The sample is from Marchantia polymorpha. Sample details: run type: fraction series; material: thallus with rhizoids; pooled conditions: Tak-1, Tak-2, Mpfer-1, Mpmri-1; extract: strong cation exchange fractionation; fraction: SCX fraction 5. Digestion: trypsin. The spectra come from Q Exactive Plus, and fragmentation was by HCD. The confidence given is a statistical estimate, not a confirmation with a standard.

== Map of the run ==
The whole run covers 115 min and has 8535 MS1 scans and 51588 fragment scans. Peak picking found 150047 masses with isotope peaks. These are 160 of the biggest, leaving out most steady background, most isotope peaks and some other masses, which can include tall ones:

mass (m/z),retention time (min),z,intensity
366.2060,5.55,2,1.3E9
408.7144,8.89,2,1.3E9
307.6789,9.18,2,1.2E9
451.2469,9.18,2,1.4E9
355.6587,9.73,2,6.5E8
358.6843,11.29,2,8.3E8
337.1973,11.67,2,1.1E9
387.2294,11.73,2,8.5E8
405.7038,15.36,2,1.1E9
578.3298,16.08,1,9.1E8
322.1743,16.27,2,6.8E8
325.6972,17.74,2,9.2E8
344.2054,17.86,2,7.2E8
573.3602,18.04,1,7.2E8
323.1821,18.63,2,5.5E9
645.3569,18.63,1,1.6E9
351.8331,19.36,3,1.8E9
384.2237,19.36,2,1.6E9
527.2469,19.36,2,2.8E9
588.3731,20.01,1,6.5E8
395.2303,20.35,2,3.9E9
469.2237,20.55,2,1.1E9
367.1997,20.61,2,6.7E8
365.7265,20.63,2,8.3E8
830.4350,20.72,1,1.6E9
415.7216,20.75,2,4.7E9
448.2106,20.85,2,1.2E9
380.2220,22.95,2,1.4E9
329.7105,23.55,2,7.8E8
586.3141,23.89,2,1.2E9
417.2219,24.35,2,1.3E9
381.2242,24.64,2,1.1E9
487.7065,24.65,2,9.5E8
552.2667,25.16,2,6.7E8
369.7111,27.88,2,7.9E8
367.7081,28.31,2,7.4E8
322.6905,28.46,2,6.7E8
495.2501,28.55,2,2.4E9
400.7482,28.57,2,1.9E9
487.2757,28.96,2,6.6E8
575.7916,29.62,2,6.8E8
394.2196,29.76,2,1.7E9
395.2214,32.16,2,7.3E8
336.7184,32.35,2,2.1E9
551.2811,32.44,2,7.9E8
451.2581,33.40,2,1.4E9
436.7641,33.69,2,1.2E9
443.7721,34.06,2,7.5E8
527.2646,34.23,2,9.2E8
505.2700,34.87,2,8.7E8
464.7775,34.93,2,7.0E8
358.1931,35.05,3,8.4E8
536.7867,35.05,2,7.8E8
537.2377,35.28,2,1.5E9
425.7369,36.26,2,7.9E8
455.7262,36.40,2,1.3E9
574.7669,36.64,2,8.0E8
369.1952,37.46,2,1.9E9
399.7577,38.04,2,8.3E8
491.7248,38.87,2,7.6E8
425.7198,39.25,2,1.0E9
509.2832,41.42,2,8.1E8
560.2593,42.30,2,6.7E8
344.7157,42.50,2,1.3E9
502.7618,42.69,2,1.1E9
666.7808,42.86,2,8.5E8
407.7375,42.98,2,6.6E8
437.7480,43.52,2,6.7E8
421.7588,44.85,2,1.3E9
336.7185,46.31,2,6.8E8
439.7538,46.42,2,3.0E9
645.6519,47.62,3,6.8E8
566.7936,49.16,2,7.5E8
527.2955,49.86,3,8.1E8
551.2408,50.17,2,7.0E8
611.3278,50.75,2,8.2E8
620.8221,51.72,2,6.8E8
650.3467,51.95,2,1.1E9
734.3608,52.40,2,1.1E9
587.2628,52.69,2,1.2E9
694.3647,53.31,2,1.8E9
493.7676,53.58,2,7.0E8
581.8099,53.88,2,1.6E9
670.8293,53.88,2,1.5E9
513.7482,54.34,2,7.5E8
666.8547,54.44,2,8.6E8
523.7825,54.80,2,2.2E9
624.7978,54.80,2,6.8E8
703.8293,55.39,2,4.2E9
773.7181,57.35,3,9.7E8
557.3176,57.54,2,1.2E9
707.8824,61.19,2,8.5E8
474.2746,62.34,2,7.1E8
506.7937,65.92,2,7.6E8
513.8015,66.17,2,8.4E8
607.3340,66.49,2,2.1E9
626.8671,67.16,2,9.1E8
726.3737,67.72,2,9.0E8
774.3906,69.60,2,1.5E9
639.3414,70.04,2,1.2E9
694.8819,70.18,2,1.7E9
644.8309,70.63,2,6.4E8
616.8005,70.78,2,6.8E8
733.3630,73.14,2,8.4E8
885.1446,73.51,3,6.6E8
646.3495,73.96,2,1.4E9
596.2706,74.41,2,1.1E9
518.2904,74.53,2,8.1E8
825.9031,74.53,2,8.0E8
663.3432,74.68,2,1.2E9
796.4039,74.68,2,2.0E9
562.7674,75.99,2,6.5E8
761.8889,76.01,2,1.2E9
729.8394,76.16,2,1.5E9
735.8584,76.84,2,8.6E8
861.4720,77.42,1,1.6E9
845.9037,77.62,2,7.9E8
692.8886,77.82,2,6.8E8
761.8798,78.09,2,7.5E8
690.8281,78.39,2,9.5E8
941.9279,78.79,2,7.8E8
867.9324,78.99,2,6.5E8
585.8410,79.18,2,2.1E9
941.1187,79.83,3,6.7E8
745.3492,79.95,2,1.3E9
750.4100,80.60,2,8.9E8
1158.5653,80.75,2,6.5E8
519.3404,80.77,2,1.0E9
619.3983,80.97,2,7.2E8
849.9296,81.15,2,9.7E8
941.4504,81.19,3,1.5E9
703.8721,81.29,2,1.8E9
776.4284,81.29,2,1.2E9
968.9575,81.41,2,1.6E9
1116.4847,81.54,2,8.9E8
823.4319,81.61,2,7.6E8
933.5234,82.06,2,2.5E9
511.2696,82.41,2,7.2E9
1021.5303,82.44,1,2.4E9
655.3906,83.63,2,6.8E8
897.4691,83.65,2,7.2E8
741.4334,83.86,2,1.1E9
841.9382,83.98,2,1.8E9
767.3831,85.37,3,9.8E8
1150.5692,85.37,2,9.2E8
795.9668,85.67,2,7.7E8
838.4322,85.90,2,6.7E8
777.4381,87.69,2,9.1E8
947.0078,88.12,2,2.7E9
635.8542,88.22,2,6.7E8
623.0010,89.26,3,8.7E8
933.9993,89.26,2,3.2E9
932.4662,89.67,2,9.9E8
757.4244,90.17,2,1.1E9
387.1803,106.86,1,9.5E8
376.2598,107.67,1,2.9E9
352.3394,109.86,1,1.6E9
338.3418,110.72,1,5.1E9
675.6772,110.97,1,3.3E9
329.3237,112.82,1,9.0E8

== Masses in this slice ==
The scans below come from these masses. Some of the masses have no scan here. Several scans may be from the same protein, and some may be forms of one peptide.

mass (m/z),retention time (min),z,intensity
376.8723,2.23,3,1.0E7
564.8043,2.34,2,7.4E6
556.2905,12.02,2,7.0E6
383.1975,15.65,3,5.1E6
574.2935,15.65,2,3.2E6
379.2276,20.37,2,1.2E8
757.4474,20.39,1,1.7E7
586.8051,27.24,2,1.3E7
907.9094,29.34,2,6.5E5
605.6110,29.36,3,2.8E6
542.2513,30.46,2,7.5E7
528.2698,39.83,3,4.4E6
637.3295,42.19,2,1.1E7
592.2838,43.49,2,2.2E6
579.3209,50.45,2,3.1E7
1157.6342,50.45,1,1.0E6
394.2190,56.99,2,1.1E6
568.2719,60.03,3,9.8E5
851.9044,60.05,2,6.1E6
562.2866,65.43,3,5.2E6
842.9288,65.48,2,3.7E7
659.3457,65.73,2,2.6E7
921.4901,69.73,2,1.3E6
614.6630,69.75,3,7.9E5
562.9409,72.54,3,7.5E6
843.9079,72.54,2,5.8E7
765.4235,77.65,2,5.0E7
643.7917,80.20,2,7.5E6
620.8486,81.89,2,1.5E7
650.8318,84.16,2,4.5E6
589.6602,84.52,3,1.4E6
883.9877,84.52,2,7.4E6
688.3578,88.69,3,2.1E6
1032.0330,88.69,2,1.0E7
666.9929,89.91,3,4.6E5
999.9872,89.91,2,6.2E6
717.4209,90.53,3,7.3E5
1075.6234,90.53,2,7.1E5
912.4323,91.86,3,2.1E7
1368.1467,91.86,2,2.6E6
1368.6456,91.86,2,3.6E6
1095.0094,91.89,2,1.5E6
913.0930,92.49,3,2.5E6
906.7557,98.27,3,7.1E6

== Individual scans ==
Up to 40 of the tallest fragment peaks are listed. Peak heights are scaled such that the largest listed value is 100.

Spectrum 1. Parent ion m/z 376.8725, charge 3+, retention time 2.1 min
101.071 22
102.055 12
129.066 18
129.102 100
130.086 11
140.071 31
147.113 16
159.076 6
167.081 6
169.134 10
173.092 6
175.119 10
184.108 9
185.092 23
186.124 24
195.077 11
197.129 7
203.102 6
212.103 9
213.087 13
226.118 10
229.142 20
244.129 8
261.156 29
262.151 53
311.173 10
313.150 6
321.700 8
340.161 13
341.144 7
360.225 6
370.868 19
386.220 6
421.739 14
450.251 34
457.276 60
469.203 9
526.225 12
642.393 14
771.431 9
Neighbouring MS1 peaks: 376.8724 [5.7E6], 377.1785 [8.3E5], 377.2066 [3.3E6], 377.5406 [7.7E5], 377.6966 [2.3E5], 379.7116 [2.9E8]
Sequences that fit:
#1 QTGAEGKPVNK [almost certain]
From: Succinate--CoA ligase [ADP-forming] subunit beta, mitochondrial (AXG93_1923s1180, A0A176VDU7)
Fragment assignments:
a1 101.071
immonium E 102.055
int. GA 129.066
y1-H2O 129.102
y1-NH3 130.086
y1 147.113
int. TG 159.076
int. PV-CO 169.134
int. GK 186.124
int. PV 197.129
b2-H2O 212.103
b2-NH3 213.087
y4^2 229.142
y2-NH3 244.129
y2 261.156
int. PVN 311.173
y6^2 321.700
b4-H2O 340.161
b4-NH3 341.144
y3 360.225
p-H2O^3 370.868
y7^2 386.220
y8^2 421.739
y9^2 450.251
y4 457.276
b5-H2O 469.203
b6-H2O 526.225
y6 642.393
y7 771.431

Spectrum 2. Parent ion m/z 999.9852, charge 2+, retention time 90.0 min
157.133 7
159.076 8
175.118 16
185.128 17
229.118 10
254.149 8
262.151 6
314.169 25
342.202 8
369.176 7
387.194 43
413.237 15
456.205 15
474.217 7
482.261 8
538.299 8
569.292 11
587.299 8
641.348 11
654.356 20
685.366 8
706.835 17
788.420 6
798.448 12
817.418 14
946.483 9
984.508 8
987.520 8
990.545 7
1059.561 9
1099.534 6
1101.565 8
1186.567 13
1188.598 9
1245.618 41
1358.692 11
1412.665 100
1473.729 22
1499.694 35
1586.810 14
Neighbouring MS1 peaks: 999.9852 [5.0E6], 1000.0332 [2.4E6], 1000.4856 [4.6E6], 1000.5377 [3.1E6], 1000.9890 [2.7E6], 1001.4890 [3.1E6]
Sequences that fit:
#1 GTLDLSPESDADLFYLSR [almost certain]
From: FAD-binding PCMH-type domain-containing protein (AXG93_815s1590, A0A176W2R4)
Fragment assignments:
b2 159.076
y1 175.118
int. LD 229.118
b3-H2O 254.149
y2 262.151
int. LDL 342.202
b4-H2O 369.176
b5-H2O 482.261
y4 538.299
b6-H2O 569.292
b6 587.299
y5 685.366
y12^2 706.835
y6 798.448
y8 984.508
y9 1099.534
y10 1186.567
y12 1412.665
y13 1499.694

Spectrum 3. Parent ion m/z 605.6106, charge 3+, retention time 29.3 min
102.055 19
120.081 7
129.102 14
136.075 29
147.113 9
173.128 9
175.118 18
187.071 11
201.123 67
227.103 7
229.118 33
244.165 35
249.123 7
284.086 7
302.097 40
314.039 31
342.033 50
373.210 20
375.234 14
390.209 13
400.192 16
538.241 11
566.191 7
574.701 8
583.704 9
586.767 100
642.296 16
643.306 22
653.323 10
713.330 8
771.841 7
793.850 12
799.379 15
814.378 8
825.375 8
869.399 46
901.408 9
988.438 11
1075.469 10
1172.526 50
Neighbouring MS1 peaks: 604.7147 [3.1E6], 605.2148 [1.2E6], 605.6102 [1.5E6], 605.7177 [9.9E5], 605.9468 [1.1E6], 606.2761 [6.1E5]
Sequences that fit:
#1 VEDGELPSSSTAHDQSR [almost certain]
From: Cyclin-like domain-containing protein (AXG93_1154s1310, A0A176WRD5)
Fragment assignments:
immonium E 102.055
y1 175.118
int. GE 187.071
a2 201.123
b2 229.118
int. EDG-H2O 284.086
int. EDG 302.097
y3 390.209
y10^2 538.241
y11^2 586.767
y5 642.296
y6 713.330
y15^2 793.850
y7 814.378
y8 901.408
y9 988.438
y10 1075.469
y11 1172.526

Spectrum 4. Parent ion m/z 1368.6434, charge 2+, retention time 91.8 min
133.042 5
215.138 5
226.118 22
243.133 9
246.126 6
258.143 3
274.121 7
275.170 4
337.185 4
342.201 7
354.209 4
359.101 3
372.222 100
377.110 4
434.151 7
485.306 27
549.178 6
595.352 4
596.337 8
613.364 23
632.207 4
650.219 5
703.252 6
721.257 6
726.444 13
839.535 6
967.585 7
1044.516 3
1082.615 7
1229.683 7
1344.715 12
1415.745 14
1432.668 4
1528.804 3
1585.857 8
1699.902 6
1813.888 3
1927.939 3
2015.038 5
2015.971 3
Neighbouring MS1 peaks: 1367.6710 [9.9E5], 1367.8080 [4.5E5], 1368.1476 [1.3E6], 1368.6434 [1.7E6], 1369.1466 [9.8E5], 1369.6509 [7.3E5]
Sequences that fit:
#1 C[Carbamidomethyl]LC[Carbamidomethyl]DTASNNNGLADFDQLIQLPQK via the M+1 peak [highly likely]
From: Bifunctional inhibitor/plant lipid transfer protein/seed storage helical domain-containing protein (AXG93_1762s1010, A0A176WAJ7)
Fragment assignments:
a1 133.042
int. PQ 226.118
a2 246.126
y2-NH3 258.143
b2 274.121
y2 275.170
y3-H2O 354.209
int. C[Carbamidomethyl]DT-H2O 359.101
y3 372.222
int. C[Carbamidomethyl]DT 377.110
b3 434.151
y4 485.306
b4 549.178
y5-NH3 596.337
y5 613.364
b5-H2O 632.207
b5 650.219
b6-H2O 703.252
b6 721.257
y6 726.444
y7 839.535
y8 967.585
y9 1082.615
y10 1229.683
y11 1344.715
y12 1415.745
y14 1585.857
y15 1699.902

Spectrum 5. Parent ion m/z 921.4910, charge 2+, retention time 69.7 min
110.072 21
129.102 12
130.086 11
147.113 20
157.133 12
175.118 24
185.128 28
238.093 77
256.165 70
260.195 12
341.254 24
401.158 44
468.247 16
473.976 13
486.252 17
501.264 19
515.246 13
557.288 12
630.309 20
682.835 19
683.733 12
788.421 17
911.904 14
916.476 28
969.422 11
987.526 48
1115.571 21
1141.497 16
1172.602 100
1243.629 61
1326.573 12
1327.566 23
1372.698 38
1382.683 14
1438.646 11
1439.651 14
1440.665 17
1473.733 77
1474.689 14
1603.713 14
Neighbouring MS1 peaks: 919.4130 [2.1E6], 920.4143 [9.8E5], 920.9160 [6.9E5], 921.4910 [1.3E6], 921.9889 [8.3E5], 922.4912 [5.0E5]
Sequences that fit:
#1 LAAITEAGQAQQETAALR [almost certain]
From: Myotubularin phosphatase domain-containing protein (AXG93_4413s1000, A0A176W1H4)
Fragment assignments:
a2 157.133
y1 175.118
b2 185.128
b3 256.165
y7 788.421
y8 916.476
y9 987.526
y10 1115.571
y11 1172.602
y12 1243.629
y13 1372.698
y14 1473.733

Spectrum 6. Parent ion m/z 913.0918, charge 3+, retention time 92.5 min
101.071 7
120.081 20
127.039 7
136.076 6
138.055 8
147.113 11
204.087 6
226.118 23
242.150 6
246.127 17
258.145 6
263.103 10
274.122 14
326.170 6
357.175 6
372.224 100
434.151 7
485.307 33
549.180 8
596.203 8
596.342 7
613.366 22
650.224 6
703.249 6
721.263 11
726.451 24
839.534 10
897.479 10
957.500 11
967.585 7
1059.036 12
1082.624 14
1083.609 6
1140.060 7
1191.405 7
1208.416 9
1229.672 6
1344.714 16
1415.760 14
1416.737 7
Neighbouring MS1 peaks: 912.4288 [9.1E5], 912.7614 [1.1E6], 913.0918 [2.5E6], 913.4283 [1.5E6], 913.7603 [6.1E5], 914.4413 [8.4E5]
Sequences that fit:
#1 C[Carbamidomethyl]LC[Carbamidomethyl]DTASNNN[Deamidated]GLADFDQLIQLPQK via the M+1 peak [about even]
#2 C[Carbamidomethyl]LC[Carbamidomethyl]DTASNN[Deamidated]NGLADFDQLIQLPQK via the M+1 peak [less likely]
#3 C[Carbamidomethyl]LC[Carbamidomethyl]DTASN[Deamidated]NNGLADFDQLIQLPQK via the M+1 peak [less likely]
From: Bifunctional inhibitor/plant lipid transfer protein/seed storage helical domain-containing protein (AXG93_1762s1010, A0A176WAJ7)
Fragment assignments (top candidate):
immonium Q 101.071
immonium F 120.081
y1 147.113
int. PQ 226.118
int. QL 242.150
a2 246.127
y2-NH3 258.145
int. DF 263.103
b2 274.122
int. DQL 357.175
y3 372.224
b3 434.151
y4 485.307
b4 549.180
y5-NH3 596.342
y5 613.366
b5 650.224
b6-H2O 703.249
b6 721.263
y6 726.451
y7 839.534
y8 967.585
y9 1082.624
b11-NH3 1191.405
b11 1208.416
y10 1229.672
y11 1344.714
y12 1415.760

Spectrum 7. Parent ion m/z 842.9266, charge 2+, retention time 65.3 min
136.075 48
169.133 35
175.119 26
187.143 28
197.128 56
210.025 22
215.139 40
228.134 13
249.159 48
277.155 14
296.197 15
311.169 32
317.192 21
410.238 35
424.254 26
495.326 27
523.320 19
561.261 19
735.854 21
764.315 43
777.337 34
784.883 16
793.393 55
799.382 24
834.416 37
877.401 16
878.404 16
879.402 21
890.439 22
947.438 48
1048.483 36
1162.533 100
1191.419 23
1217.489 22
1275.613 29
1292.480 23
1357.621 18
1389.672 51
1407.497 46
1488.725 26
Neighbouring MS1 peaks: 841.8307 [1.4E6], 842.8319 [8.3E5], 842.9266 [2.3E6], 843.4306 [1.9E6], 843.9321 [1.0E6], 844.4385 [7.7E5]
Sequences that fit:
#1 VPVNINTGITDEDAAR [almost certain]
From: Succinate--CoA ligase [ADP-forming] subunit beta, mitochondrial (AXG93_1923s1180, A0A176VDU7)
Fragment assignments:
a2 169.133
y1 175.119
int. IT-CO 187.143
b2 197.128
int. IT 215.139
int. NI 228.134
b3 296.197
int. PVN 311.169
y3 317.192
b4 410.238
int. PVNI 424.254
a5 495.326
b5 523.320
y5 561.261
y14-H2O^2 735.854
y7 777.337
y15-NH3^2 784.883
y15^2 793.393
p-NH3^2 834.416
y9 947.438
y10 1048.483
y11 1162.533
y12 1275.613
y13 1389.672
y14 1488.725

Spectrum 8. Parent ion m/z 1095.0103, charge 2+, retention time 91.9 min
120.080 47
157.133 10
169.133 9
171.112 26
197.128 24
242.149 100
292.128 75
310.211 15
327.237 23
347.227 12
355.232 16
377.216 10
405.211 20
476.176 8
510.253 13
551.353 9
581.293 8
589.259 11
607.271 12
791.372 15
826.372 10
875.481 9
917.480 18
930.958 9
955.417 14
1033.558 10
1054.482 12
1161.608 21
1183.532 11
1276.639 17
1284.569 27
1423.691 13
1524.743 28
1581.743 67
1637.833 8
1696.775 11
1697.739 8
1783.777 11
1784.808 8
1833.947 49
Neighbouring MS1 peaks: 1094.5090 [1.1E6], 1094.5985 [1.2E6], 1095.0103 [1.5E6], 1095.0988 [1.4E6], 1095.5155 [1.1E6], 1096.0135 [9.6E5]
Sequences that fit:
#1 SGFLSDPSLTEVENMASFEK via the M+1 peak [almost certain]
From: ELYS-like domain-containing protein (AXG93_411s1160, A0A176VFS3)
Fragment assignments:
immonium F 120.080
b3 292.128
a4 377.216
b4 405.211
y4 510.253
y5 581.293
b6-H2O 589.259
b6 607.271
y7 826.372
y8 955.417
y9 1054.482
y10 1183.532
y11 1284.569
y14 1581.743
y15 1696.775
y16 1783.777

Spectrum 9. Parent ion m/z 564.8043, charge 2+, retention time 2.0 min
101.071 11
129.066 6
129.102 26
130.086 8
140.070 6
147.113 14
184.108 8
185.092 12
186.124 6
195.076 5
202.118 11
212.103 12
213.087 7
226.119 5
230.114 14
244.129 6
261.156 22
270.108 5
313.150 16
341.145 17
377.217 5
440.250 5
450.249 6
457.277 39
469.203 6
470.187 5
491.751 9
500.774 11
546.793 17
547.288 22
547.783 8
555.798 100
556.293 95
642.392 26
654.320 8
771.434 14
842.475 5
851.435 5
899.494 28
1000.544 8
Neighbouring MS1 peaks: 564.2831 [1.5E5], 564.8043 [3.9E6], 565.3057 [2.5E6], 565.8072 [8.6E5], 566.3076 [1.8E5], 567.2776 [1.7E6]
The same neutral mass as scan 1, at another charge and at about the same time. The peaks in common include that scan's y1, y2, y4, y6, y7 and y9^2.
Sequences that fit:
#1 QTGAEGKPVNK [almost certain]
From: Succinate--CoA ligase [ADP-forming] subunit beta, mitochondrial (AXG93_1923s1180, A0A176VDU7)
Fragment assignments:
a1 101.071
int. GA 129.066
y1-H2O 129.102
y1-NH3 130.086
y1 147.113
int. GK 186.124
a2 202.118
b2-H2O 212.103
b2-NH3 213.087
b2 230.114
y2-NH3 244.129
y2 261.156
b3-NH3 270.108
b4-NH3 341.145
y7-H2O^2 377.217
y4-NH3 440.250
y9^2 450.249
y4 457.277
b5-H2O 469.203
b5-NH3 470.187
b10^2 491.751
y10^2 500.774
p-H2O^2 555.798
p-NH3^2 556.293
y6 642.392
b7-H2O 654.320
y7 771.434
y8 842.475
y9 899.494
y10 1000.544

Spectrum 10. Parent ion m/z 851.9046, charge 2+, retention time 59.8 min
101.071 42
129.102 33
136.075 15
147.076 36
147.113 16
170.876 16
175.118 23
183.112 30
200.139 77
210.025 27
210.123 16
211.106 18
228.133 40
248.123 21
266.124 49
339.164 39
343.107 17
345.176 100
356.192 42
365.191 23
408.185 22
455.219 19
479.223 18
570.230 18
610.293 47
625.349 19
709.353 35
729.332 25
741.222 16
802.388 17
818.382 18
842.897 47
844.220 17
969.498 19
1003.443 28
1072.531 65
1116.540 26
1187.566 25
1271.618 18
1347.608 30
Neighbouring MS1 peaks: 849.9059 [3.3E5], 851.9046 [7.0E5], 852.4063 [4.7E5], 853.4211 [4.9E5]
Sequences that fit:
#1 QVQC[Carbamidomethyl]AM[Oxidation]FIVHQPTQ [almost certain]
From: Ribulose bisphosphate carboxylase small subunit, chloroplastic (MpRBCS, A0A0H5BHG6)
Fragment assignments:
a1 101.071
y1 147.076
a2 200.139
b2-H2O 210.123
b2-NH3 211.106
b2 228.133
y2 248.123
int. HQ 266.124
b3-NH3 339.164
y3 345.176
b3 356.192
int. VHQ 365.191
y4-H2O 455.219
b5-NH3 570.230
y5 610.293
y6 709.353
y12-H2O^2 729.332
p-H2O^2 842.897
y9 1116.540
y11 1347.608

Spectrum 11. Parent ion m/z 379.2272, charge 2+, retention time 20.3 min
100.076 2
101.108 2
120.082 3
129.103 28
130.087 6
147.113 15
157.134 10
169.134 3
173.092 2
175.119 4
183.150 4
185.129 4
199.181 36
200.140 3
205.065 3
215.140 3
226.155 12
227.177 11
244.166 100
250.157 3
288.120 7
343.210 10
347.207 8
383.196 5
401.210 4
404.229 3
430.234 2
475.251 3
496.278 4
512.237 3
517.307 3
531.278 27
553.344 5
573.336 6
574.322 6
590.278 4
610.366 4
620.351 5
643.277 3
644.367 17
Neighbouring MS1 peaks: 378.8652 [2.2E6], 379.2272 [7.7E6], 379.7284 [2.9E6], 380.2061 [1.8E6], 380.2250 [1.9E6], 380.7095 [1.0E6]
Sequences that fit:
#1 ILTADPK [almost certain]
From: Succinate--CoA ligase [ADP-forming] subunit beta, mitochondrial (AXG93_1923s1180, A0A176VDU7)
Fragment assignments:
immonium K 101.108
y1-H2O 129.103
y1-NH3 130.087
y1 147.113
int. TA 173.092
a2 199.181
int. LT 215.140
y2-H2O 226.155
b2 227.177
y2 244.166
int. TAD 288.120
y4 430.234
b5-H2O 496.278
y5 531.278
y6 644.367

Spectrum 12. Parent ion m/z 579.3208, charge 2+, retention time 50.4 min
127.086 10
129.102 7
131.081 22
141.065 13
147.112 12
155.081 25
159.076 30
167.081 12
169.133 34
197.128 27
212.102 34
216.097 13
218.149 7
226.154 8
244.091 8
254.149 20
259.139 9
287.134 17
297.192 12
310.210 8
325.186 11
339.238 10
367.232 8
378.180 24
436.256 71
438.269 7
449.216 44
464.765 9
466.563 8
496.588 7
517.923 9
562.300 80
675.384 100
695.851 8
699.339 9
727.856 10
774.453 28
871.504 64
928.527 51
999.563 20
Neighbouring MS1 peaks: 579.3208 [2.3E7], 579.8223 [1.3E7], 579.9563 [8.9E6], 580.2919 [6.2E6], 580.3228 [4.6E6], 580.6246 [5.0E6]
Sequences that fit:
#1 ASAGPVIIAC[Carbamidomethyl]AK [almost certain]
From: Succinate--CoA ligase [ADP-forming] subunit beta, mitochondrial (AXG93_1923s1180, A0A176VDU7)
Fragment assignments:
int. GP-CO 127.086
y1-H2O 129.102
a2 131.081
b2-H2O 141.065
y1 147.112
int. GP 155.081
b2 159.076
int. PV-CO 169.133
int. PV 197.128
b3-H2O 212.102
int. SAG 216.097
y2 218.149
int. GPV 254.149
a4 259.139
b4 287.134
int. PVI 310.210
int. AGPV 325.186
int. GPVI 367.232
y3 378.180
y8^2 436.256
y4 449.216
y9^2 464.765
y5 562.300
y6 675.384
y7 774.453
y8 871.504
y9 928.527
y10 999.563

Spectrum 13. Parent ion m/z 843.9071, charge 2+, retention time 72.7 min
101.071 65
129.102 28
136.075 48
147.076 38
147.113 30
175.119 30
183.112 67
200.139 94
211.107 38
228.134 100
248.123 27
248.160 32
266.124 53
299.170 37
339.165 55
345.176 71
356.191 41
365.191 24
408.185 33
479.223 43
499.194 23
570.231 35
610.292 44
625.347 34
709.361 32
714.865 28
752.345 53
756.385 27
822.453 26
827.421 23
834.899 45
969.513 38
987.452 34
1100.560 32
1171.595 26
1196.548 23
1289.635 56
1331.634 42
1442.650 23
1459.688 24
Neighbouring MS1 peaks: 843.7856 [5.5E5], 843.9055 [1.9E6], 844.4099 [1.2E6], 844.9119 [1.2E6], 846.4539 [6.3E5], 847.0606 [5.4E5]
Compared with scan 10, the neutral mass is about 15.99 Da lighter. Recurring here: scan 10's b2, b3, y1, y2, y3, y5 and y6. Shifted by that mass: scan 10's y9 to 1100.560, y11 to 1331.634.
Sequences that fit:
#1 QVQC[Carbamidomethyl]AMFIVHQPTQ [almost certain]
From: Ribulose bisphosphate carboxylase small subunit, chloroplastic (MpRBCS, A0A0H5BHG6)
Fragment assignments:
a1 101.071
y1 147.076
a2 200.139
b2-NH3 211.107
b2 228.134
y2 248.123
int. HQ 266.124
b3-NH3 339.165
y3 345.176
b3 356.191
int. VHQ 365.191
b4-NH3 499.194
b5-NH3 570.231
y5 610.292
y6 709.361
y7 822.453
p-H2O^2 834.899
y8 969.513
y9 1100.560
y10 1171.595
y11 1331.634
y12-NH3 1442.650
y12 1459.688

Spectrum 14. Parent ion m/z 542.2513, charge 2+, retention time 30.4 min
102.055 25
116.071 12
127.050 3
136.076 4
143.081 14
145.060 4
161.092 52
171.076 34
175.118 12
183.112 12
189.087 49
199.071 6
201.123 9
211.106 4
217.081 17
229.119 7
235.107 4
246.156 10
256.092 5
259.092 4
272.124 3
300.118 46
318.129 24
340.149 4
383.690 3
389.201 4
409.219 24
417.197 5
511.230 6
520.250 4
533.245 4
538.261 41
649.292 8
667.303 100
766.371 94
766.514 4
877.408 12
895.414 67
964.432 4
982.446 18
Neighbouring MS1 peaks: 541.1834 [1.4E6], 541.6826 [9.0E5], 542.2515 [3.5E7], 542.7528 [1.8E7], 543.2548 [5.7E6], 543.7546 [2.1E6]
Sequences that fit:
#1 TSEVEEYAR [almost certain]
From: Succinate--CoA ligase [ADP-forming] subunit beta, mitochondrial (AXG93_1923s1180, A0A176VDU7)
Fragment assignments:
immonium E 102.055
immonium Y 136.076
a2 161.092
b2-H2O 171.076
y1 175.118
b2 189.087
int. SE-H2O 199.071
int. EV-CO 201.123
int. EV-H2O 211.106
int. SE 217.081
int. EV 229.119
int. YA 235.107
y2 246.156
int. EE 259.092
b3-H2O 300.118
b3 318.129
y6^2 383.690
a4 389.201
y3 409.219
b4 417.197
y4-H2O 520.250
p-H2O^2 533.245
y4 538.261
y5-H2O 649.292
y5 667.303
y6 766.371
y7-H2O 877.408
y7 895.414
y8-H2O 964.432
y8 982.446

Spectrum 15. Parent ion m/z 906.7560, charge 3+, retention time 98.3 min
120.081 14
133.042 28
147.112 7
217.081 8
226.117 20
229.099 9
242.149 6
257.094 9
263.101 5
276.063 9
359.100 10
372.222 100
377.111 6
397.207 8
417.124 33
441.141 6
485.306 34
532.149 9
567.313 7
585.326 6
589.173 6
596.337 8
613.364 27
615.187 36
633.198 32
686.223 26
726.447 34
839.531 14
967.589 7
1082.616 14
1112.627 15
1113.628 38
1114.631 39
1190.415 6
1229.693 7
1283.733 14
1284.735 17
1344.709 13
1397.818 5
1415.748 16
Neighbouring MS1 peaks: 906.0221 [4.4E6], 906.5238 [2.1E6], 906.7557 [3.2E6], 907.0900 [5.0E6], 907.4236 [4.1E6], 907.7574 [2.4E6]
Sequences that fit:
#1 C[Pyro-carbamidomethyl]LC[Carbamidomethyl]DTASNNNGLADFDQLIQLPQK [more likely than not]
From: Bifunctional inhibitor/plant lipid transfer protein/seed storage helical domain-containing protein (AXG93_1762s1010, A0A176WAJ7), if the peptide is right
Fragment assignments:
immonium F 120.081
immonium C(cam) 133.042
y1 147.112
int. DT 217.081
int. PQ 226.117
a2 229.099
int. QL 242.149
b2 257.094
int. DF 263.101
int. C[Carbamidomethyl]D 276.063
int. C[Carbamidomethyl]DT-H2O 359.100
y3 372.222
int. C[Carbamidomethyl]DT 377.111
b3 417.124
y4 485.306
b4 532.149
y5-NH3 596.337
y5 613.364
b5-H2O 615.187
b5 633.198
b6-H2O 686.223
y6 726.447
y7 839.531
y8 967.589
y9 1082.616
b11 1190.415
y10 1229.693
y11 1344.709
y12 1415.748

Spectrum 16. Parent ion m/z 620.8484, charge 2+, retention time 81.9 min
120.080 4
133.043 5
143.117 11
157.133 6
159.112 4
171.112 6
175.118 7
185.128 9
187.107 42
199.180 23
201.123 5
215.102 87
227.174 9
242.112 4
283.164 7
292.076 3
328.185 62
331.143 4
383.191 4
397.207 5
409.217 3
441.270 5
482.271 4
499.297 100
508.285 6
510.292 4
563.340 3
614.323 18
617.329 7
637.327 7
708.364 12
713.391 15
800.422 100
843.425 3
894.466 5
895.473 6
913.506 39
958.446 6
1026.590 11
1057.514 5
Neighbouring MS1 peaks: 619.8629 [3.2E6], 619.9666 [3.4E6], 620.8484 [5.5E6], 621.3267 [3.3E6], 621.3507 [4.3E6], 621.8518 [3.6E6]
Sequences that fit:
#1 DVLISVDPLNR [almost certain]
From: FAD-binding PCMH-type domain-containing protein (AXG93_815s1590, A0A176W2R4)
Fragment assignments:
y1 175.118
a2 187.107
int. LI-CO 199.180
int. IS 201.123
b2 215.102
int. LI 227.174
b3 328.185
b4 441.270
y4-NH3 482.271
y4 499.297
b5-H2O 510.292
y5 614.323
y6 713.391
y7 800.422
y8 913.506
y9 1026.590

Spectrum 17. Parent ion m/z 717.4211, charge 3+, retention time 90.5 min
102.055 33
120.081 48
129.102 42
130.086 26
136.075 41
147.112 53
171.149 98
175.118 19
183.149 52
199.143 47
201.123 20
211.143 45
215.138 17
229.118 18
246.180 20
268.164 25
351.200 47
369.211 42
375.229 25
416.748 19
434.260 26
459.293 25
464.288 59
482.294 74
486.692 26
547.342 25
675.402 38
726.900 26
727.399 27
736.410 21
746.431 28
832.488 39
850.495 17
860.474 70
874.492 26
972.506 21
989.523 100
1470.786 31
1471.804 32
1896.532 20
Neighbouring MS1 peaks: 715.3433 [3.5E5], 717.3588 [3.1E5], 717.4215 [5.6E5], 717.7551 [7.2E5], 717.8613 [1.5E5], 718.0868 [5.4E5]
Sequences that fit:
#1 VVPLGTIPLGTIENAQLSTVK [highly likely]
From: Myotubularin phosphatase domain-containing protein (AXG93_4413s1000, A0A176W1H4)
Fragment assignments:
immonium E 102.055
y1-H2O 129.102
y1-NH3 130.086
y1 147.112
a2 171.149
int. PL-CO 183.149
b2 199.143
int. LS 201.123
int. PL 211.143
int. TI 215.138
y2 246.180
int. PLG 268.164
int. PLGT 369.211
y4 434.260
int. PLGTI 482.294
y5 547.342
y6 675.402
y14-H2O^2 726.900
y14-NH3^2 727.399
y7 746.431
y8 860.474
y9-NH3 972.506
y9 989.523

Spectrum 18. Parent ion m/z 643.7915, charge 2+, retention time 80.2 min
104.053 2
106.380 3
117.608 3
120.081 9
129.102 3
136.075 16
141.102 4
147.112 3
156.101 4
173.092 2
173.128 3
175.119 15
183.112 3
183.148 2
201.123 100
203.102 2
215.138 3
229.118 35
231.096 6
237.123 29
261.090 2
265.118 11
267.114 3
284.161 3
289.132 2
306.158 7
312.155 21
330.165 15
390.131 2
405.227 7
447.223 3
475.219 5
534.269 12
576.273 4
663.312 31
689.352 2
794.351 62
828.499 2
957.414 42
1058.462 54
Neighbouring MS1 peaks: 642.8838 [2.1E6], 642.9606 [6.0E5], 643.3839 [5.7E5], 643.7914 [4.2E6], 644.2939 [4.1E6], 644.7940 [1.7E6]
Sequences that fit:
#1 DITYMEEVMR [almost certain]
From: FAD-binding PCMH-type domain-containing protein (AXG93_815s1590, A0A176W2R4)
Fragment assignments:
immonium M 104.053
immonium Y 136.075
y1 175.119
a2 201.123
int. IT 215.138
b2 229.118
int. TY-CO 237.123
int. ME 261.090
int. TY 265.118
y2-NH3 289.132
y2 306.158
b3-H2O 312.155
b3 330.165
int. MEE 390.131
y3 405.227
b4-H2O 475.219
y4 534.269
y5 663.312
y6 794.351
y7 957.414
y8 1058.462

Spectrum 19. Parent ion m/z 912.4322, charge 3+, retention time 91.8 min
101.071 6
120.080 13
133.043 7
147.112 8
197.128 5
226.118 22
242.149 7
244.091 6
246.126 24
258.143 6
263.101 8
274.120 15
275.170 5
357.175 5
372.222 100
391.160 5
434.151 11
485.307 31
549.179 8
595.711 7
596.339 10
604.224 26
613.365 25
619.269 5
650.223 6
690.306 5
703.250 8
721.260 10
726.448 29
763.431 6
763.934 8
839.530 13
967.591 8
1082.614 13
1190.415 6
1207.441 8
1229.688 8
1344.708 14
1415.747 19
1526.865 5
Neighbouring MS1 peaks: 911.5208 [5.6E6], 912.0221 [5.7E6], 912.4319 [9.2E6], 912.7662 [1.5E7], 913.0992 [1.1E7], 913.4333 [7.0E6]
Sequences that fit:
#1 C[Carbamidomethyl]LC[Carbamidomethyl]DTASNNNGLADFDQLIQLPQK [almost certain]
From: Bifunctional inhibitor/plant lipid transfer protein/seed storage helical domain-containing protein (AXG93_1762s1010, A0A176WAJ7)
Fragment assignments:
immonium Q 101.071
immonium F 120.080
a1 133.043
y1 147.112
int. PQ 226.118
int. QL 242.149
int. DQ 244.091
a2 246.126
y2-NH3 258.143
int. DF 263.101
b2 274.120
y2 275.170
int. DQL 357.175
y3 372.222
int. FDQ 391.160
b3 434.151
y4 485.307
b4 549.179
y5-NH3 596.339
y5 613.365
b5 650.223
b6-H2O 703.250
b6 721.260
y6 726.448
y7 839.530
y8 967.591
y9 1082.614
b11-NH3 1190.415
b11 1207.441
y10 1229.688
y11 1344.708
y12 1415.747

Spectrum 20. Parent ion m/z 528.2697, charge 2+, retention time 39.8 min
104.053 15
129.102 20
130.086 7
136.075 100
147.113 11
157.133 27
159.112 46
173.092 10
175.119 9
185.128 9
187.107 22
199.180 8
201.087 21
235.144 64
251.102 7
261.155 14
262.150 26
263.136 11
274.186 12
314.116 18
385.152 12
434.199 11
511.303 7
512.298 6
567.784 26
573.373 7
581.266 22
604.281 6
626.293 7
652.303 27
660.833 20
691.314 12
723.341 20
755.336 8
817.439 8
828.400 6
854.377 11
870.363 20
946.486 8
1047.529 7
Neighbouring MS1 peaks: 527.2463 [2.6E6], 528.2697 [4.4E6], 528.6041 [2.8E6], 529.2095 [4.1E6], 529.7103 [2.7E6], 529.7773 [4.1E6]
Sequences that fit: unassigned
Seems to contain ions of: EAMAAFGDSR (2+), giving y1 175.119, b2 201.087, y2 262.150, y4 434.199, y5 581.266, y6 652.303, y7 723.341, y8 854.377

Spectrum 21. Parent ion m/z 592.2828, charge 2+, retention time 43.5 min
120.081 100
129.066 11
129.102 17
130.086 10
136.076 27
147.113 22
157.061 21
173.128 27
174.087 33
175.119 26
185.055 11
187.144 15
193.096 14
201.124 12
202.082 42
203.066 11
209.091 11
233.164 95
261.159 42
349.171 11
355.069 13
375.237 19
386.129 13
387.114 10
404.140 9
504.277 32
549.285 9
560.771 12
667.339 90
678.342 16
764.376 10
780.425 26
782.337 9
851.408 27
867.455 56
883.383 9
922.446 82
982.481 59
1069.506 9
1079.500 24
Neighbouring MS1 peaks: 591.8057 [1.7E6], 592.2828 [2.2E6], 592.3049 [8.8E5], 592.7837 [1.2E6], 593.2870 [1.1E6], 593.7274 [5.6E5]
Sequences that fit:
#1 NSDSLYETVR [almost certain]
From: Fatty acid hydroxylase domain-containing protein (AXG93_1615s1300, A0A176VX58)
Fragment assignments:
immonium Y 136.076
int. SL-CO 173.128
a2 174.087
y1 175.119
b2-NH3 185.055
int. SL 201.124
b2 202.082
int. SD 203.066
y3 375.237
b4-H2O 386.129
b4-NH3 387.114
b4 404.140
y4 504.277
y5 667.339
y6 780.425
y7 867.455
y8 982.481
y9 1069.506

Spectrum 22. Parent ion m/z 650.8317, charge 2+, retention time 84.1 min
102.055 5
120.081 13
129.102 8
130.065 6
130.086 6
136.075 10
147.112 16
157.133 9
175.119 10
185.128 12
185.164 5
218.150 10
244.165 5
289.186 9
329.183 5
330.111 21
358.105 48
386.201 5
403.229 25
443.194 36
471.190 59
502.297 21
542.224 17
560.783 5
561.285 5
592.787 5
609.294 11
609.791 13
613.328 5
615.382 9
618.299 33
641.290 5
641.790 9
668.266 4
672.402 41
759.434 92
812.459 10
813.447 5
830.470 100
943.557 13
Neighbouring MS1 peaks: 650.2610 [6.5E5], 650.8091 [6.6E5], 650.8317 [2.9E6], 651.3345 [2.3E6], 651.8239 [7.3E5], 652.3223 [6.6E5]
Sequences that fit:
#1 C[Pyro-carbamidomethyl]DVIASGIVNAAK [more likely than not]
From: Succinate--CoA ligase [ADP-forming] subunit beta, mitochondrial (AXG93_1923s1180, A0A176VDU7), if the peptide is right
Fragment assignments:
y1-H2O 129.102
y1-NH3 130.086
y1 147.112
int. IA-CO 157.133
int. IA 185.128
y2 218.150
y3 289.186
int. IASG 329.183
a3 330.111
b3 358.105
y4-NH3 386.201
y4 403.229
a4 443.194
b4 471.190
y5 502.297
b5 542.224
y6 615.382
b7-H2O 668.266
y7 672.402
y8 759.434
y9-H2O 812.459
y9-NH3 813.447
y9 830.470
y10 943.557

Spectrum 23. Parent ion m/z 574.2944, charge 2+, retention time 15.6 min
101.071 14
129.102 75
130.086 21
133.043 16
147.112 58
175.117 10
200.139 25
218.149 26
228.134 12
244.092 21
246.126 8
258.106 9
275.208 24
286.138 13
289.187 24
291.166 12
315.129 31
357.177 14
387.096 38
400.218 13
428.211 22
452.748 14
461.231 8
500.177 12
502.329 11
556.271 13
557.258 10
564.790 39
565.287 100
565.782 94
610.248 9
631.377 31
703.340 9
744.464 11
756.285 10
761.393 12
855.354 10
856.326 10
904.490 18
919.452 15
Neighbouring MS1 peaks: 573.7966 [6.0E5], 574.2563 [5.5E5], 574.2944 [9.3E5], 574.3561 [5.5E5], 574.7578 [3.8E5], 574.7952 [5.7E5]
Sequences that fit:
#1 QDC[Carbamidomethyl]IEQVKK [almost certain]
From: Succinate--CoA ligase [ADP-forming] subunit beta, mitochondrial (AXG93_1923s1180, A0A176VDU7)
Fragment assignments:
a1 101.071
y1-H2O 129.102
y1-NH3 130.086
immonium C(cam) 133.043
y1 147.112
int. QV-CO 200.139
int. QV 228.134
b2 244.092
int. EQ 258.106
y2 275.208
int. EQV 357.177
b3-NH3 387.096
y7^2 452.748
b4-NH3 500.177
y4 502.329
p-H2O^2 565.287
p-NH3^2 565.782
y5 631.377
y6 744.464
y7 904.490

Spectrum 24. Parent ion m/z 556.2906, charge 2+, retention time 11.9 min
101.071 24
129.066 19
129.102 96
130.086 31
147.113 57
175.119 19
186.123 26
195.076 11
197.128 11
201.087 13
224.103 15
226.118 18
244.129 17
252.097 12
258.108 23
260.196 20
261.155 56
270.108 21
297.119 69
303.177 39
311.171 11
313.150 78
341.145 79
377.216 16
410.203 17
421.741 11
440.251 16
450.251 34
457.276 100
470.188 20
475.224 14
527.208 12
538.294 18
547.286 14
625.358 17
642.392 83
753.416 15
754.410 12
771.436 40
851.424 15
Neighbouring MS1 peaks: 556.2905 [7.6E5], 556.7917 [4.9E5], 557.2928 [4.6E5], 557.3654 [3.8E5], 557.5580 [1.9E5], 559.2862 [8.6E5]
Compared with scan 9, the neutral mass is about 17.03 Da lighter. Shared peaks include scan 9's y1, y2, y4, y6, y7 and y9^2.
Sequences that fit:
#1 [Gln->pyro-Glu]-QTGAEGKPVNK [almost certain]
From: Succinate--CoA ligase [ADP-forming] subunit beta, mitochondrial (AXG93_1923s1180, A0A176VDU7)
Fragment assignments:
immonium Q 101.071
int. GA 129.066
y1-H2O 129.102
y1-NH3 130.086
y1 147.113
int. GK 186.123
b2-H2O 195.076
int. PV 197.128
int. AE 201.087
y2-NH3 244.129
b3-H2O 252.097
int. GAE 258.108
y2 261.155
b3 270.108
int. PVN 311.171
a4 313.150
b4 341.145
y7-H2O^2 377.216
y8^2 421.741
y4-NH3 440.251
y9^2 450.251
y4 457.276
b5 470.188
b6 527.208
p-H2O^2 547.286
y6 642.392
y7-NH3 754.410
y7 771.436
b9 851.424

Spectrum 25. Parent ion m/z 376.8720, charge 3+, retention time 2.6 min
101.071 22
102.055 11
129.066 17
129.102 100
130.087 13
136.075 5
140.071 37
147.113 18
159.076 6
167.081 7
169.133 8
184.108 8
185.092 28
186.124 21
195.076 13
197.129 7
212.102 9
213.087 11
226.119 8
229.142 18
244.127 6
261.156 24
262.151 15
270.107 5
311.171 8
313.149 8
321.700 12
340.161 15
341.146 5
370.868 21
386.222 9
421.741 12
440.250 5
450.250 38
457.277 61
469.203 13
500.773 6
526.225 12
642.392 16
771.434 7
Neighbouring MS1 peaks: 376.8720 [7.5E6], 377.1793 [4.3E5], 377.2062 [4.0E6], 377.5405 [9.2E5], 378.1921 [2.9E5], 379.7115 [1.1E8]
The same neutral mass as scan 9, in a different charge state. Recurring here: scan 9's y1, y2, y4, y6, y7, y9^2 and y10^2.
Sequences that fit:
#1 QTGAEGKPVNK [almost certain]
From: Succinate--CoA ligase [ADP-forming] subunit beta, mitochondrial (AXG93_1923s1180, A0A176VDU7)
Fragment assignments:
a1 101.071
immonium E 102.055
int. GA 129.066
y1-H2O 129.102
y1-NH3 130.087
y1 147.113
int. TG 159.076
int. PV-CO 169.133
int. GK 186.124
int. PV 197.129
b2-H2O 212.102
b2-NH3 213.087
y4^2 229.142
y2-NH3 244.127
y2 261.156
b3-NH3 270.107
int. PVN 311.171
y6^2 321.700
b4-H2O 340.161
b4-NH3 341.146
p-H2O^3 370.868
y7^2 386.222
y8^2 421.741
y4-NH3 440.250
y9^2 450.250
y4 457.277
b5-H2O 469.203
y10^2 500.773
b6-H2O 526.225
y6 642.392
y7 771.434

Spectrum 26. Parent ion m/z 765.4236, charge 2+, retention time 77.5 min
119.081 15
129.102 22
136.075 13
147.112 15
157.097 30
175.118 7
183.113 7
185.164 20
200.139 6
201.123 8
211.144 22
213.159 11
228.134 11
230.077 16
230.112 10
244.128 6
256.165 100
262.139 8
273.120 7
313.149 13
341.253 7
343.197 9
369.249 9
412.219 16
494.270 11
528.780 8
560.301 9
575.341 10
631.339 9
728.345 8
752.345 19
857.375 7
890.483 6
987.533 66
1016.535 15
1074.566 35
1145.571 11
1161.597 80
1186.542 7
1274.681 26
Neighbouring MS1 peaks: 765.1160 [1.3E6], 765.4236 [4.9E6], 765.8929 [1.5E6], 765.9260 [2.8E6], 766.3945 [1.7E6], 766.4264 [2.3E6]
Sequences that fit:
#1 GVVISSPSEVSEVIK [almost certain]
From: Succinate--CoA ligase [ADP-forming] subunit beta, mitochondrial (AXG93_1923s1180, A0A176VDU7)
Fragment assignments:
a2 129.102
y1 147.112
b2 157.097
int. IS-H2O 183.113
int. VI-CO 185.164
int. IS 201.123
int. VI 213.159
b3 256.165
y3-H2O 341.253
b4 369.249
y9^2 494.270
y10-H2O^2 528.780
y5 575.341
y8 890.483
y9 987.533
y10 1074.566
y11 1161.597
y12 1274.681

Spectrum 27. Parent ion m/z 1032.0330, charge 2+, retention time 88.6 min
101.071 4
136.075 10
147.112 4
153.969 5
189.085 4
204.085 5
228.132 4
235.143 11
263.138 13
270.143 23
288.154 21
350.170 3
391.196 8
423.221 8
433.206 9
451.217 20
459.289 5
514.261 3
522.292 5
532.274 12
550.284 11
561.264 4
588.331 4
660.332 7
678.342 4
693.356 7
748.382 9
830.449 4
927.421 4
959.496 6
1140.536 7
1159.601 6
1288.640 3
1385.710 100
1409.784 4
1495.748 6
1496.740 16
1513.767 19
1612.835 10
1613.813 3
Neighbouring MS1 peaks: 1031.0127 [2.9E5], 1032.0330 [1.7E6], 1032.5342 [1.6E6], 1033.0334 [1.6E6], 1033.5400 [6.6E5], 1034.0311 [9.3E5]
Sequences that fit:
#1 TSVYVQPESLEELENVVK [almost certain]
From: FAD-binding PCMH-type domain-containing protein (AXG93_815s1590, A0A176W2R4)
Fragment assignments:
immonium Q 101.071
immonium Y 136.075
y1 147.112
b2 189.085
int. VQ 228.132
int. VY-CO 235.143
int. VY 263.138
b3-H2O 270.143
b3 288.154
int. SVY 350.170
int. YVQ 391.196
a4 423.221
b4-H2O 433.206
b4 451.217
y4 459.289
a5 522.292
b5-H2O 532.274
b5 550.284
y5 588.331
b6-H2O 660.332
b6 678.342
y12^2 693.356
y13-H2O^2 748.382
y7 830.449
y8 959.496
y10 1159.601
y11 1288.640
y12 1385.710
y13-H2O 1495.748
y13-NH3 1496.740
y13 1513.767
y14 1612.835

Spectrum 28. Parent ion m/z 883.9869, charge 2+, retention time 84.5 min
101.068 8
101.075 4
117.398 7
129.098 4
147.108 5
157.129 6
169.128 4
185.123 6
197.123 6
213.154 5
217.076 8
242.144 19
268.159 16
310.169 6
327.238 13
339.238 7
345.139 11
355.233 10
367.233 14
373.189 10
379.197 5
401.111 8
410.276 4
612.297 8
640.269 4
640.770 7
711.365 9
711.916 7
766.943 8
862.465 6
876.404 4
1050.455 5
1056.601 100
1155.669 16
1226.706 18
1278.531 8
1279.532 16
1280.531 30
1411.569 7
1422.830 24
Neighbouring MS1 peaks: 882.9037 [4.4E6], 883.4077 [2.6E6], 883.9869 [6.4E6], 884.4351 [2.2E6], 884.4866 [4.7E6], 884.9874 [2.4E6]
Sequences that fit:
#1 SEQPVAVPLSEAITAVR [highly likely]
From: ELYS-like domain-containing protein (AXG93_411s1160, A0A176VFS3)
Fragment assignments:
b3 345.139
int. PVAV 367.233
b6 612.297
b7 711.365
y14^2 711.916
y15-H2O^2 766.943
y10 1056.601
y11 1155.669
y12 1226.706
y14 1422.830

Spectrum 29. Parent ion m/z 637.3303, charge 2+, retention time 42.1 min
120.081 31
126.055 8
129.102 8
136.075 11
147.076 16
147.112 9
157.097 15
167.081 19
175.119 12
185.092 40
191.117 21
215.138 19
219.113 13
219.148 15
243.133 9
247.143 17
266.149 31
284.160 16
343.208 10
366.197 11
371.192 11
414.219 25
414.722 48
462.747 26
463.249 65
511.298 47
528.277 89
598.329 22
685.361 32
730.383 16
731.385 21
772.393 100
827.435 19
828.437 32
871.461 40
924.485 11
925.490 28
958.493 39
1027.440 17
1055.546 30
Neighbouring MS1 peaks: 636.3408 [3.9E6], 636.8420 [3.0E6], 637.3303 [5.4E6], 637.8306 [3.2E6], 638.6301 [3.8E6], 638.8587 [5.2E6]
Sequences that fit: unassigned

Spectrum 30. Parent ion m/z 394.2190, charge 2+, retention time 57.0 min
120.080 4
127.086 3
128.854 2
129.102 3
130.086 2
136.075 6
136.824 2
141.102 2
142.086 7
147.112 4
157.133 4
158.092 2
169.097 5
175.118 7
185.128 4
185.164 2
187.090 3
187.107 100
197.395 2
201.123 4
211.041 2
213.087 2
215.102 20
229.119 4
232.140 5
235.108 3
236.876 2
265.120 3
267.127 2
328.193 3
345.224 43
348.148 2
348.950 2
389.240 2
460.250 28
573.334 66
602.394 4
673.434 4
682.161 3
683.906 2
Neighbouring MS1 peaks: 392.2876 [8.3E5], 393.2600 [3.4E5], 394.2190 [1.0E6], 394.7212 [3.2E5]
Sequences that fit:
#1 DVLDLGR [highly likely]
From: ELYS-like domain-containing protein (AXG93_411s1160, A0A176VFS3)
Fragment assignments:
y1-NH3 158.092
y1 175.118
a2 187.107
int. LD-CO 201.123
b2 215.102
int. LD 229.119
y2 232.140
y3-NH3 328.193
y3 345.224
y4 460.250
y5 573.334

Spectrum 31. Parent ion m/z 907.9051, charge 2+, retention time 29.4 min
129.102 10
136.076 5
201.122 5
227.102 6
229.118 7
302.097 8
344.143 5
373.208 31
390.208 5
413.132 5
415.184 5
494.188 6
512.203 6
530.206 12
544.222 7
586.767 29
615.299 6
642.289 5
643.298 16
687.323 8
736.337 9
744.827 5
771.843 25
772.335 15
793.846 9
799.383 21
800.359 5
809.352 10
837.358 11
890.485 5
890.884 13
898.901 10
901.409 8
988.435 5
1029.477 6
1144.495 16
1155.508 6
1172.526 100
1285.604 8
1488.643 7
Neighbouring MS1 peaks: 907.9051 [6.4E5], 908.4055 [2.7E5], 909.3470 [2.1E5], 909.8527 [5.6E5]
Same neutral mass as scan 3, at another charge and at about the same time. Recurring here: that scan's b2, y3, y5, y8, y9, y11, y11^2 and y15^2.
Sequences that fit:
#1 VEDGELPSSSTAHDQSR [highly likely]
From: Cyclin-like domain-containing protein (AXG93_1154s1310, A0A176WRD5)
Fragment assignments:
a2 201.122
b2 229.118
int. EDG 302.097
b3 344.143
y3 390.208
b5-H2O 512.203
b5 530.206
y11^2 586.767
a6 615.299
y5 642.289
b6 643.298
y14^2 736.337
y15^2 793.846
b8-H2O 809.352
p-H2O^2 898.901
y8 901.409
y9 988.435
b12-H2O 1155.508
y11 1172.526
y12 1285.604

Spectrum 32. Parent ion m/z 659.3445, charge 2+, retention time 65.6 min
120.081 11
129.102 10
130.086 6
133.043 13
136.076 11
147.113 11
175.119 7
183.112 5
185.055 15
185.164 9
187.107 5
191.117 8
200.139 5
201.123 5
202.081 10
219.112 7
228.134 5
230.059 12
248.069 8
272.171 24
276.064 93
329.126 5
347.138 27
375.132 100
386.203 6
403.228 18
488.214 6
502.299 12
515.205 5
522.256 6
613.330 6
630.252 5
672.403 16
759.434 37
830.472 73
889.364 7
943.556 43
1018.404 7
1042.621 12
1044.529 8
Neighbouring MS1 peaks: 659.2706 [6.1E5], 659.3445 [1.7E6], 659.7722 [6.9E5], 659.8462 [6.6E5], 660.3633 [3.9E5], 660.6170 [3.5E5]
Sequences that fit:
#1 C[Carbamidomethyl]DVIASGIVNAAK [almost certain]
From: Succinate--CoA ligase [ADP-forming] subunit beta, mitochondrial (AXG93_1923s1180, A0A176VDU7)
Fragment assignments:
y1-H2O 129.102
y1-NH3 130.086
a1 133.043
y1 147.113
y2-H2O 200.139
y2-NH3 201.123
a2 248.069
b2 276.064
a3 347.138
b3 375.132
y4-NH3 386.203
y4 403.228
b4 488.214
y5 502.299
y7 672.403
y8 759.434
y9 830.472
y10 943.556
y11 1042.621

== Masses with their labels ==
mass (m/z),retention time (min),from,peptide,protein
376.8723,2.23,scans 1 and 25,QTGAEGKPVNK,"Succinate--CoA ligase [ADP-forming] subunit beta, mitochondrial (A0A176VDU7)"
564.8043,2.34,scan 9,QTGAEGKPVNK,"Succinate--CoA ligase [ADP-forming] subunit beta, mitochondrial (A0A176VDU7)"
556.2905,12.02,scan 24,[Gln->pyro-Glu]-QTGAEGKPVNK,"Succinate--CoA ligase [ADP-forming] subunit beta, mitochondrial (A0A176VDU7)"
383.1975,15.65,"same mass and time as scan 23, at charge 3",QDC[Carbamidomethyl]IEQVKK,"Succinate--CoA ligase [ADP-forming] subunit beta, mitochondrial (A0A176VDU7)"
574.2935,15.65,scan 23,QDC[Carbamidomethyl]IEQVKK,"Succinate--CoA ligase [ADP-forming] subunit beta, mitochondrial (A0A176VDU7)"
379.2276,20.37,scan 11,ILTADPK,"Succinate--CoA ligase [ADP-forming] subunit beta, mitochondrial (A0A176VDU7)"
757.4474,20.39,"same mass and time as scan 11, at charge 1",ILTADPK,"Succinate--CoA ligase [ADP-forming] subunit beta, mitochondrial (A0A176VDU7)"
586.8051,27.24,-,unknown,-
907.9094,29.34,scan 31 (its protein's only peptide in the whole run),VEDGELPSSSTAHDQSR,Cyclin-like domain-containing protein (A0A176WRD5) (rests on one peptide)
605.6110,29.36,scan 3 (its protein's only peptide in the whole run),VEDGELPSSSTAHDQSR,Cyclin-like domain-containing protein (A0A176WRD5) (rests on one peptide)
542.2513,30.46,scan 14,TSEVEEYAR,"Succinate--CoA ligase [ADP-forming] subunit beta, mitochondrial (A0A176VDU7)"
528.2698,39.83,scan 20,unknown,-
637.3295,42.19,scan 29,unknown,-
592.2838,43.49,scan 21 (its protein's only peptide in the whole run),NSDSLYETVR,Fatty acid hydroxylase domain-containing protein (A0A176VX58) (rests on one peptide)
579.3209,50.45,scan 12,ASAGPVIIAC[Carbamidomethyl]AK,"Succinate--CoA ligase [ADP-forming] subunit beta, mitochondrial (A0A176VDU7)"
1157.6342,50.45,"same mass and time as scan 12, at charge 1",ASAGPVIIAC[Carbamidomethyl]AK,"Succinate--CoA ligase [ADP-forming] subunit beta, mitochondrial (A0A176VDU7)"
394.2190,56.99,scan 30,DVLDLGR,ELYS-like domain-containing protein (A0A176VFS3)
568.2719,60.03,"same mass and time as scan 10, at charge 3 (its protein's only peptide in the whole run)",QVQC[Carbamidomethyl]AM[Oxidation]FIVHQPTQ,MpRBCS (rests on one peptide)
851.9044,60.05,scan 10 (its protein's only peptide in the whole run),QVQC[Carbamidomethyl]AM[Oxidation]FIVHQPTQ,MpRBCS (rests on one peptide)
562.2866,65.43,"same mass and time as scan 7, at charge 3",VPVNINTGITDEDAAR,"Succinate--CoA ligase [ADP-forming] subunit beta, mitochondrial (A0A176VDU7)"
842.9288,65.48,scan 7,VPVNINTGITDEDAAR,"Succinate--CoA ligase [ADP-forming] subunit beta, mitochondrial (A0A176VDU7)"
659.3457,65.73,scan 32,C[Carbamidomethyl]DVIASGIVNAAK,"Succinate--CoA ligase [ADP-forming] subunit beta, mitochondrial (A0A176VDU7)"
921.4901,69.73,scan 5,LAAITEAGQAQQETAALR,Myotubularin phosphatase domain-containing protein (A0A176W1H4)
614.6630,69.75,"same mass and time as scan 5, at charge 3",LAAITEAGQAQQETAALR,Myotubularin phosphatase domain-containing protein (A0A176W1H4)
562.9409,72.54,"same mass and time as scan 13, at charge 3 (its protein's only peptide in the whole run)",QVQC[Carbamidomethyl]AMFIVHQPTQ,MpRBCS (rests on one peptide)
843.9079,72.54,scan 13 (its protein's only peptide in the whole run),QVQC[Carbamidomethyl]AMFIVHQPTQ,MpRBCS (rests on one peptide)
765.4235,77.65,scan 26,GVVISSPSEVSEVIK,"Succinate--CoA ligase [ADP-forming] subunit beta, mitochondrial (A0A176VDU7)"
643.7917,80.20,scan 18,DITYMEEVMR,FAD-binding PCMH-type domain-containing protein (A0A176W2R4)
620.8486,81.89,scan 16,DVLISVDPLNR,FAD-binding PCMH-type domain-containing protein (A0A176W2R4)
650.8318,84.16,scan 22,C[Pyro-carbamidomethyl]DVIASGIVNAAK (uncertain),"Succinate--CoA ligase [ADP-forming] subunit beta, mitochondrial (A0A176VDU7), if the peptide is right"
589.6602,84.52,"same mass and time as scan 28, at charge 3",SEQPVAVPLSEAITAVR,ELYS-like domain-containing protein (A0A176VFS3)
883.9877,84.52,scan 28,SEQPVAVPLSEAITAVR,ELYS-like domain-containing protein (A0A176VFS3)
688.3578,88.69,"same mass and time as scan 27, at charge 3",TSVYVQPESLEELENVVK,FAD-binding PCMH-type domain-containing protein (A0A176W2R4)
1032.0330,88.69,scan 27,TSVYVQPESLEELENVVK,FAD-binding PCMH-type domain-containing protein (A0A176W2R4)
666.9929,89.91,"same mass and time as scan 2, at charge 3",GTLDLSPESDADLFYLSR,FAD-binding PCMH-type domain-containing protein (A0A176W2R4)
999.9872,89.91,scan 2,GTLDLSPESDADLFYLSR,FAD-binding PCMH-type domain-containing protein (A0A176W2R4)
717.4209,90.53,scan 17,VVPLGTIPLGTIENAQLSTVK,Myotubularin phosphatase domain-containing protein (A0A176W1H4)
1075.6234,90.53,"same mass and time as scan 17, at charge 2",VVPLGTIPLGTIENAQLSTVK,Myotubularin phosphatase domain-containing protein (A0A176W1H4)
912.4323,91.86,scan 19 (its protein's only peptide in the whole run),C[Carbamidomethyl]LC[Carbamidomethyl]DTASNNNGLADFDQLIQLPQK,Bifunctional inhibitor/plant lipid transfer protein/seed storage helical domain-containing protein (A0A176WAJ7) (rests on one peptide)
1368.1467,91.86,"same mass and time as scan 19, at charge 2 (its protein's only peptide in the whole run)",C[Carbamidomethyl]LC[Carbamidomethyl]DTASNNNGLADFDQLIQLPQK,Bifunctional inhibitor/plant lipid transfer protein/seed storage helical domain-containing protein (A0A176WAJ7) (rests on one peptide)
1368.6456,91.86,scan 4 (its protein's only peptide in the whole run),C[Carbamidomethyl]LC[Carbamidomethyl]DTASNNNGLADFDQLIQLPQK via the M+1 peak,Bifunctional inhibitor/plant lipid transfer protein/seed storage helical domain-containing protein (A0A176WAJ7) (rests on one peptide)
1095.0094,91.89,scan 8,SGFLSDPSLTEVENMASFEK via the M+1 peak,ELYS-like domain-containing protein (A0A176VFS3)
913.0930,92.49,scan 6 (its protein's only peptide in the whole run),C[Carbamidomethyl]LC[Carbamidomethyl]DTASNNN[Deamidated]GLADFDQLIQLPQK via the M+1 peak (uncertain),Bifunctional inhibitor/plant lipid transfer protein/seed storage helical domain-containing protein (A0A176WAJ7) (rests on one peptide)
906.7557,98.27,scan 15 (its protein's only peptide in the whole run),C[Pyro-carbamidomethyl]LC[Carbamidomethyl]DTASNNNGLADFDQLIQLPQK (uncertain),"Bifunctional inhibitor/plant lipid transfer protein/seed storage helical domain-containing protein (A0A176WAJ7), if the peptide is right (rests on one peptide)"

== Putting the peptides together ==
- Scans 1, 7, 9, 11, 12, 14, 23, 24, 25, 26 and 32: 8 peptides of Succinate--CoA ligase [ADP-forming] subunit beta, mitochondrial (AXG93_1923s1180, A0A176VDU7). These scans cover residues 64-78, 116-124, 135-145, 167-178, 197-212, 225-233, 354-360 and 375-387 of its 491 residues. Scan 22 may belong here too.
- Scans 2, 16, 18 and 27: 4 peptides of FAD-binding PCMH-type domain-containing protein (AXG93_815s1590, A0A176W2R4). These scans cover residues 156-173, 286-303, 472-482 and 538-547 of its 681 residues.
- Scans 5 and 17: 2 peptides of Myotubularin phosphatase domain-containing protein (AXG93_4413s1000, A0A176W1H4). These scans cover residues 190-210 and 830-847 of its 993 residues.
- Scans 8, 28 and 30: 3 peptides of ELYS-like domain-containing protein (AXG93_411s1160, A0A176VFS3). These scans cover residues 378-384, 545-561 and 689-708 of its 781 residues.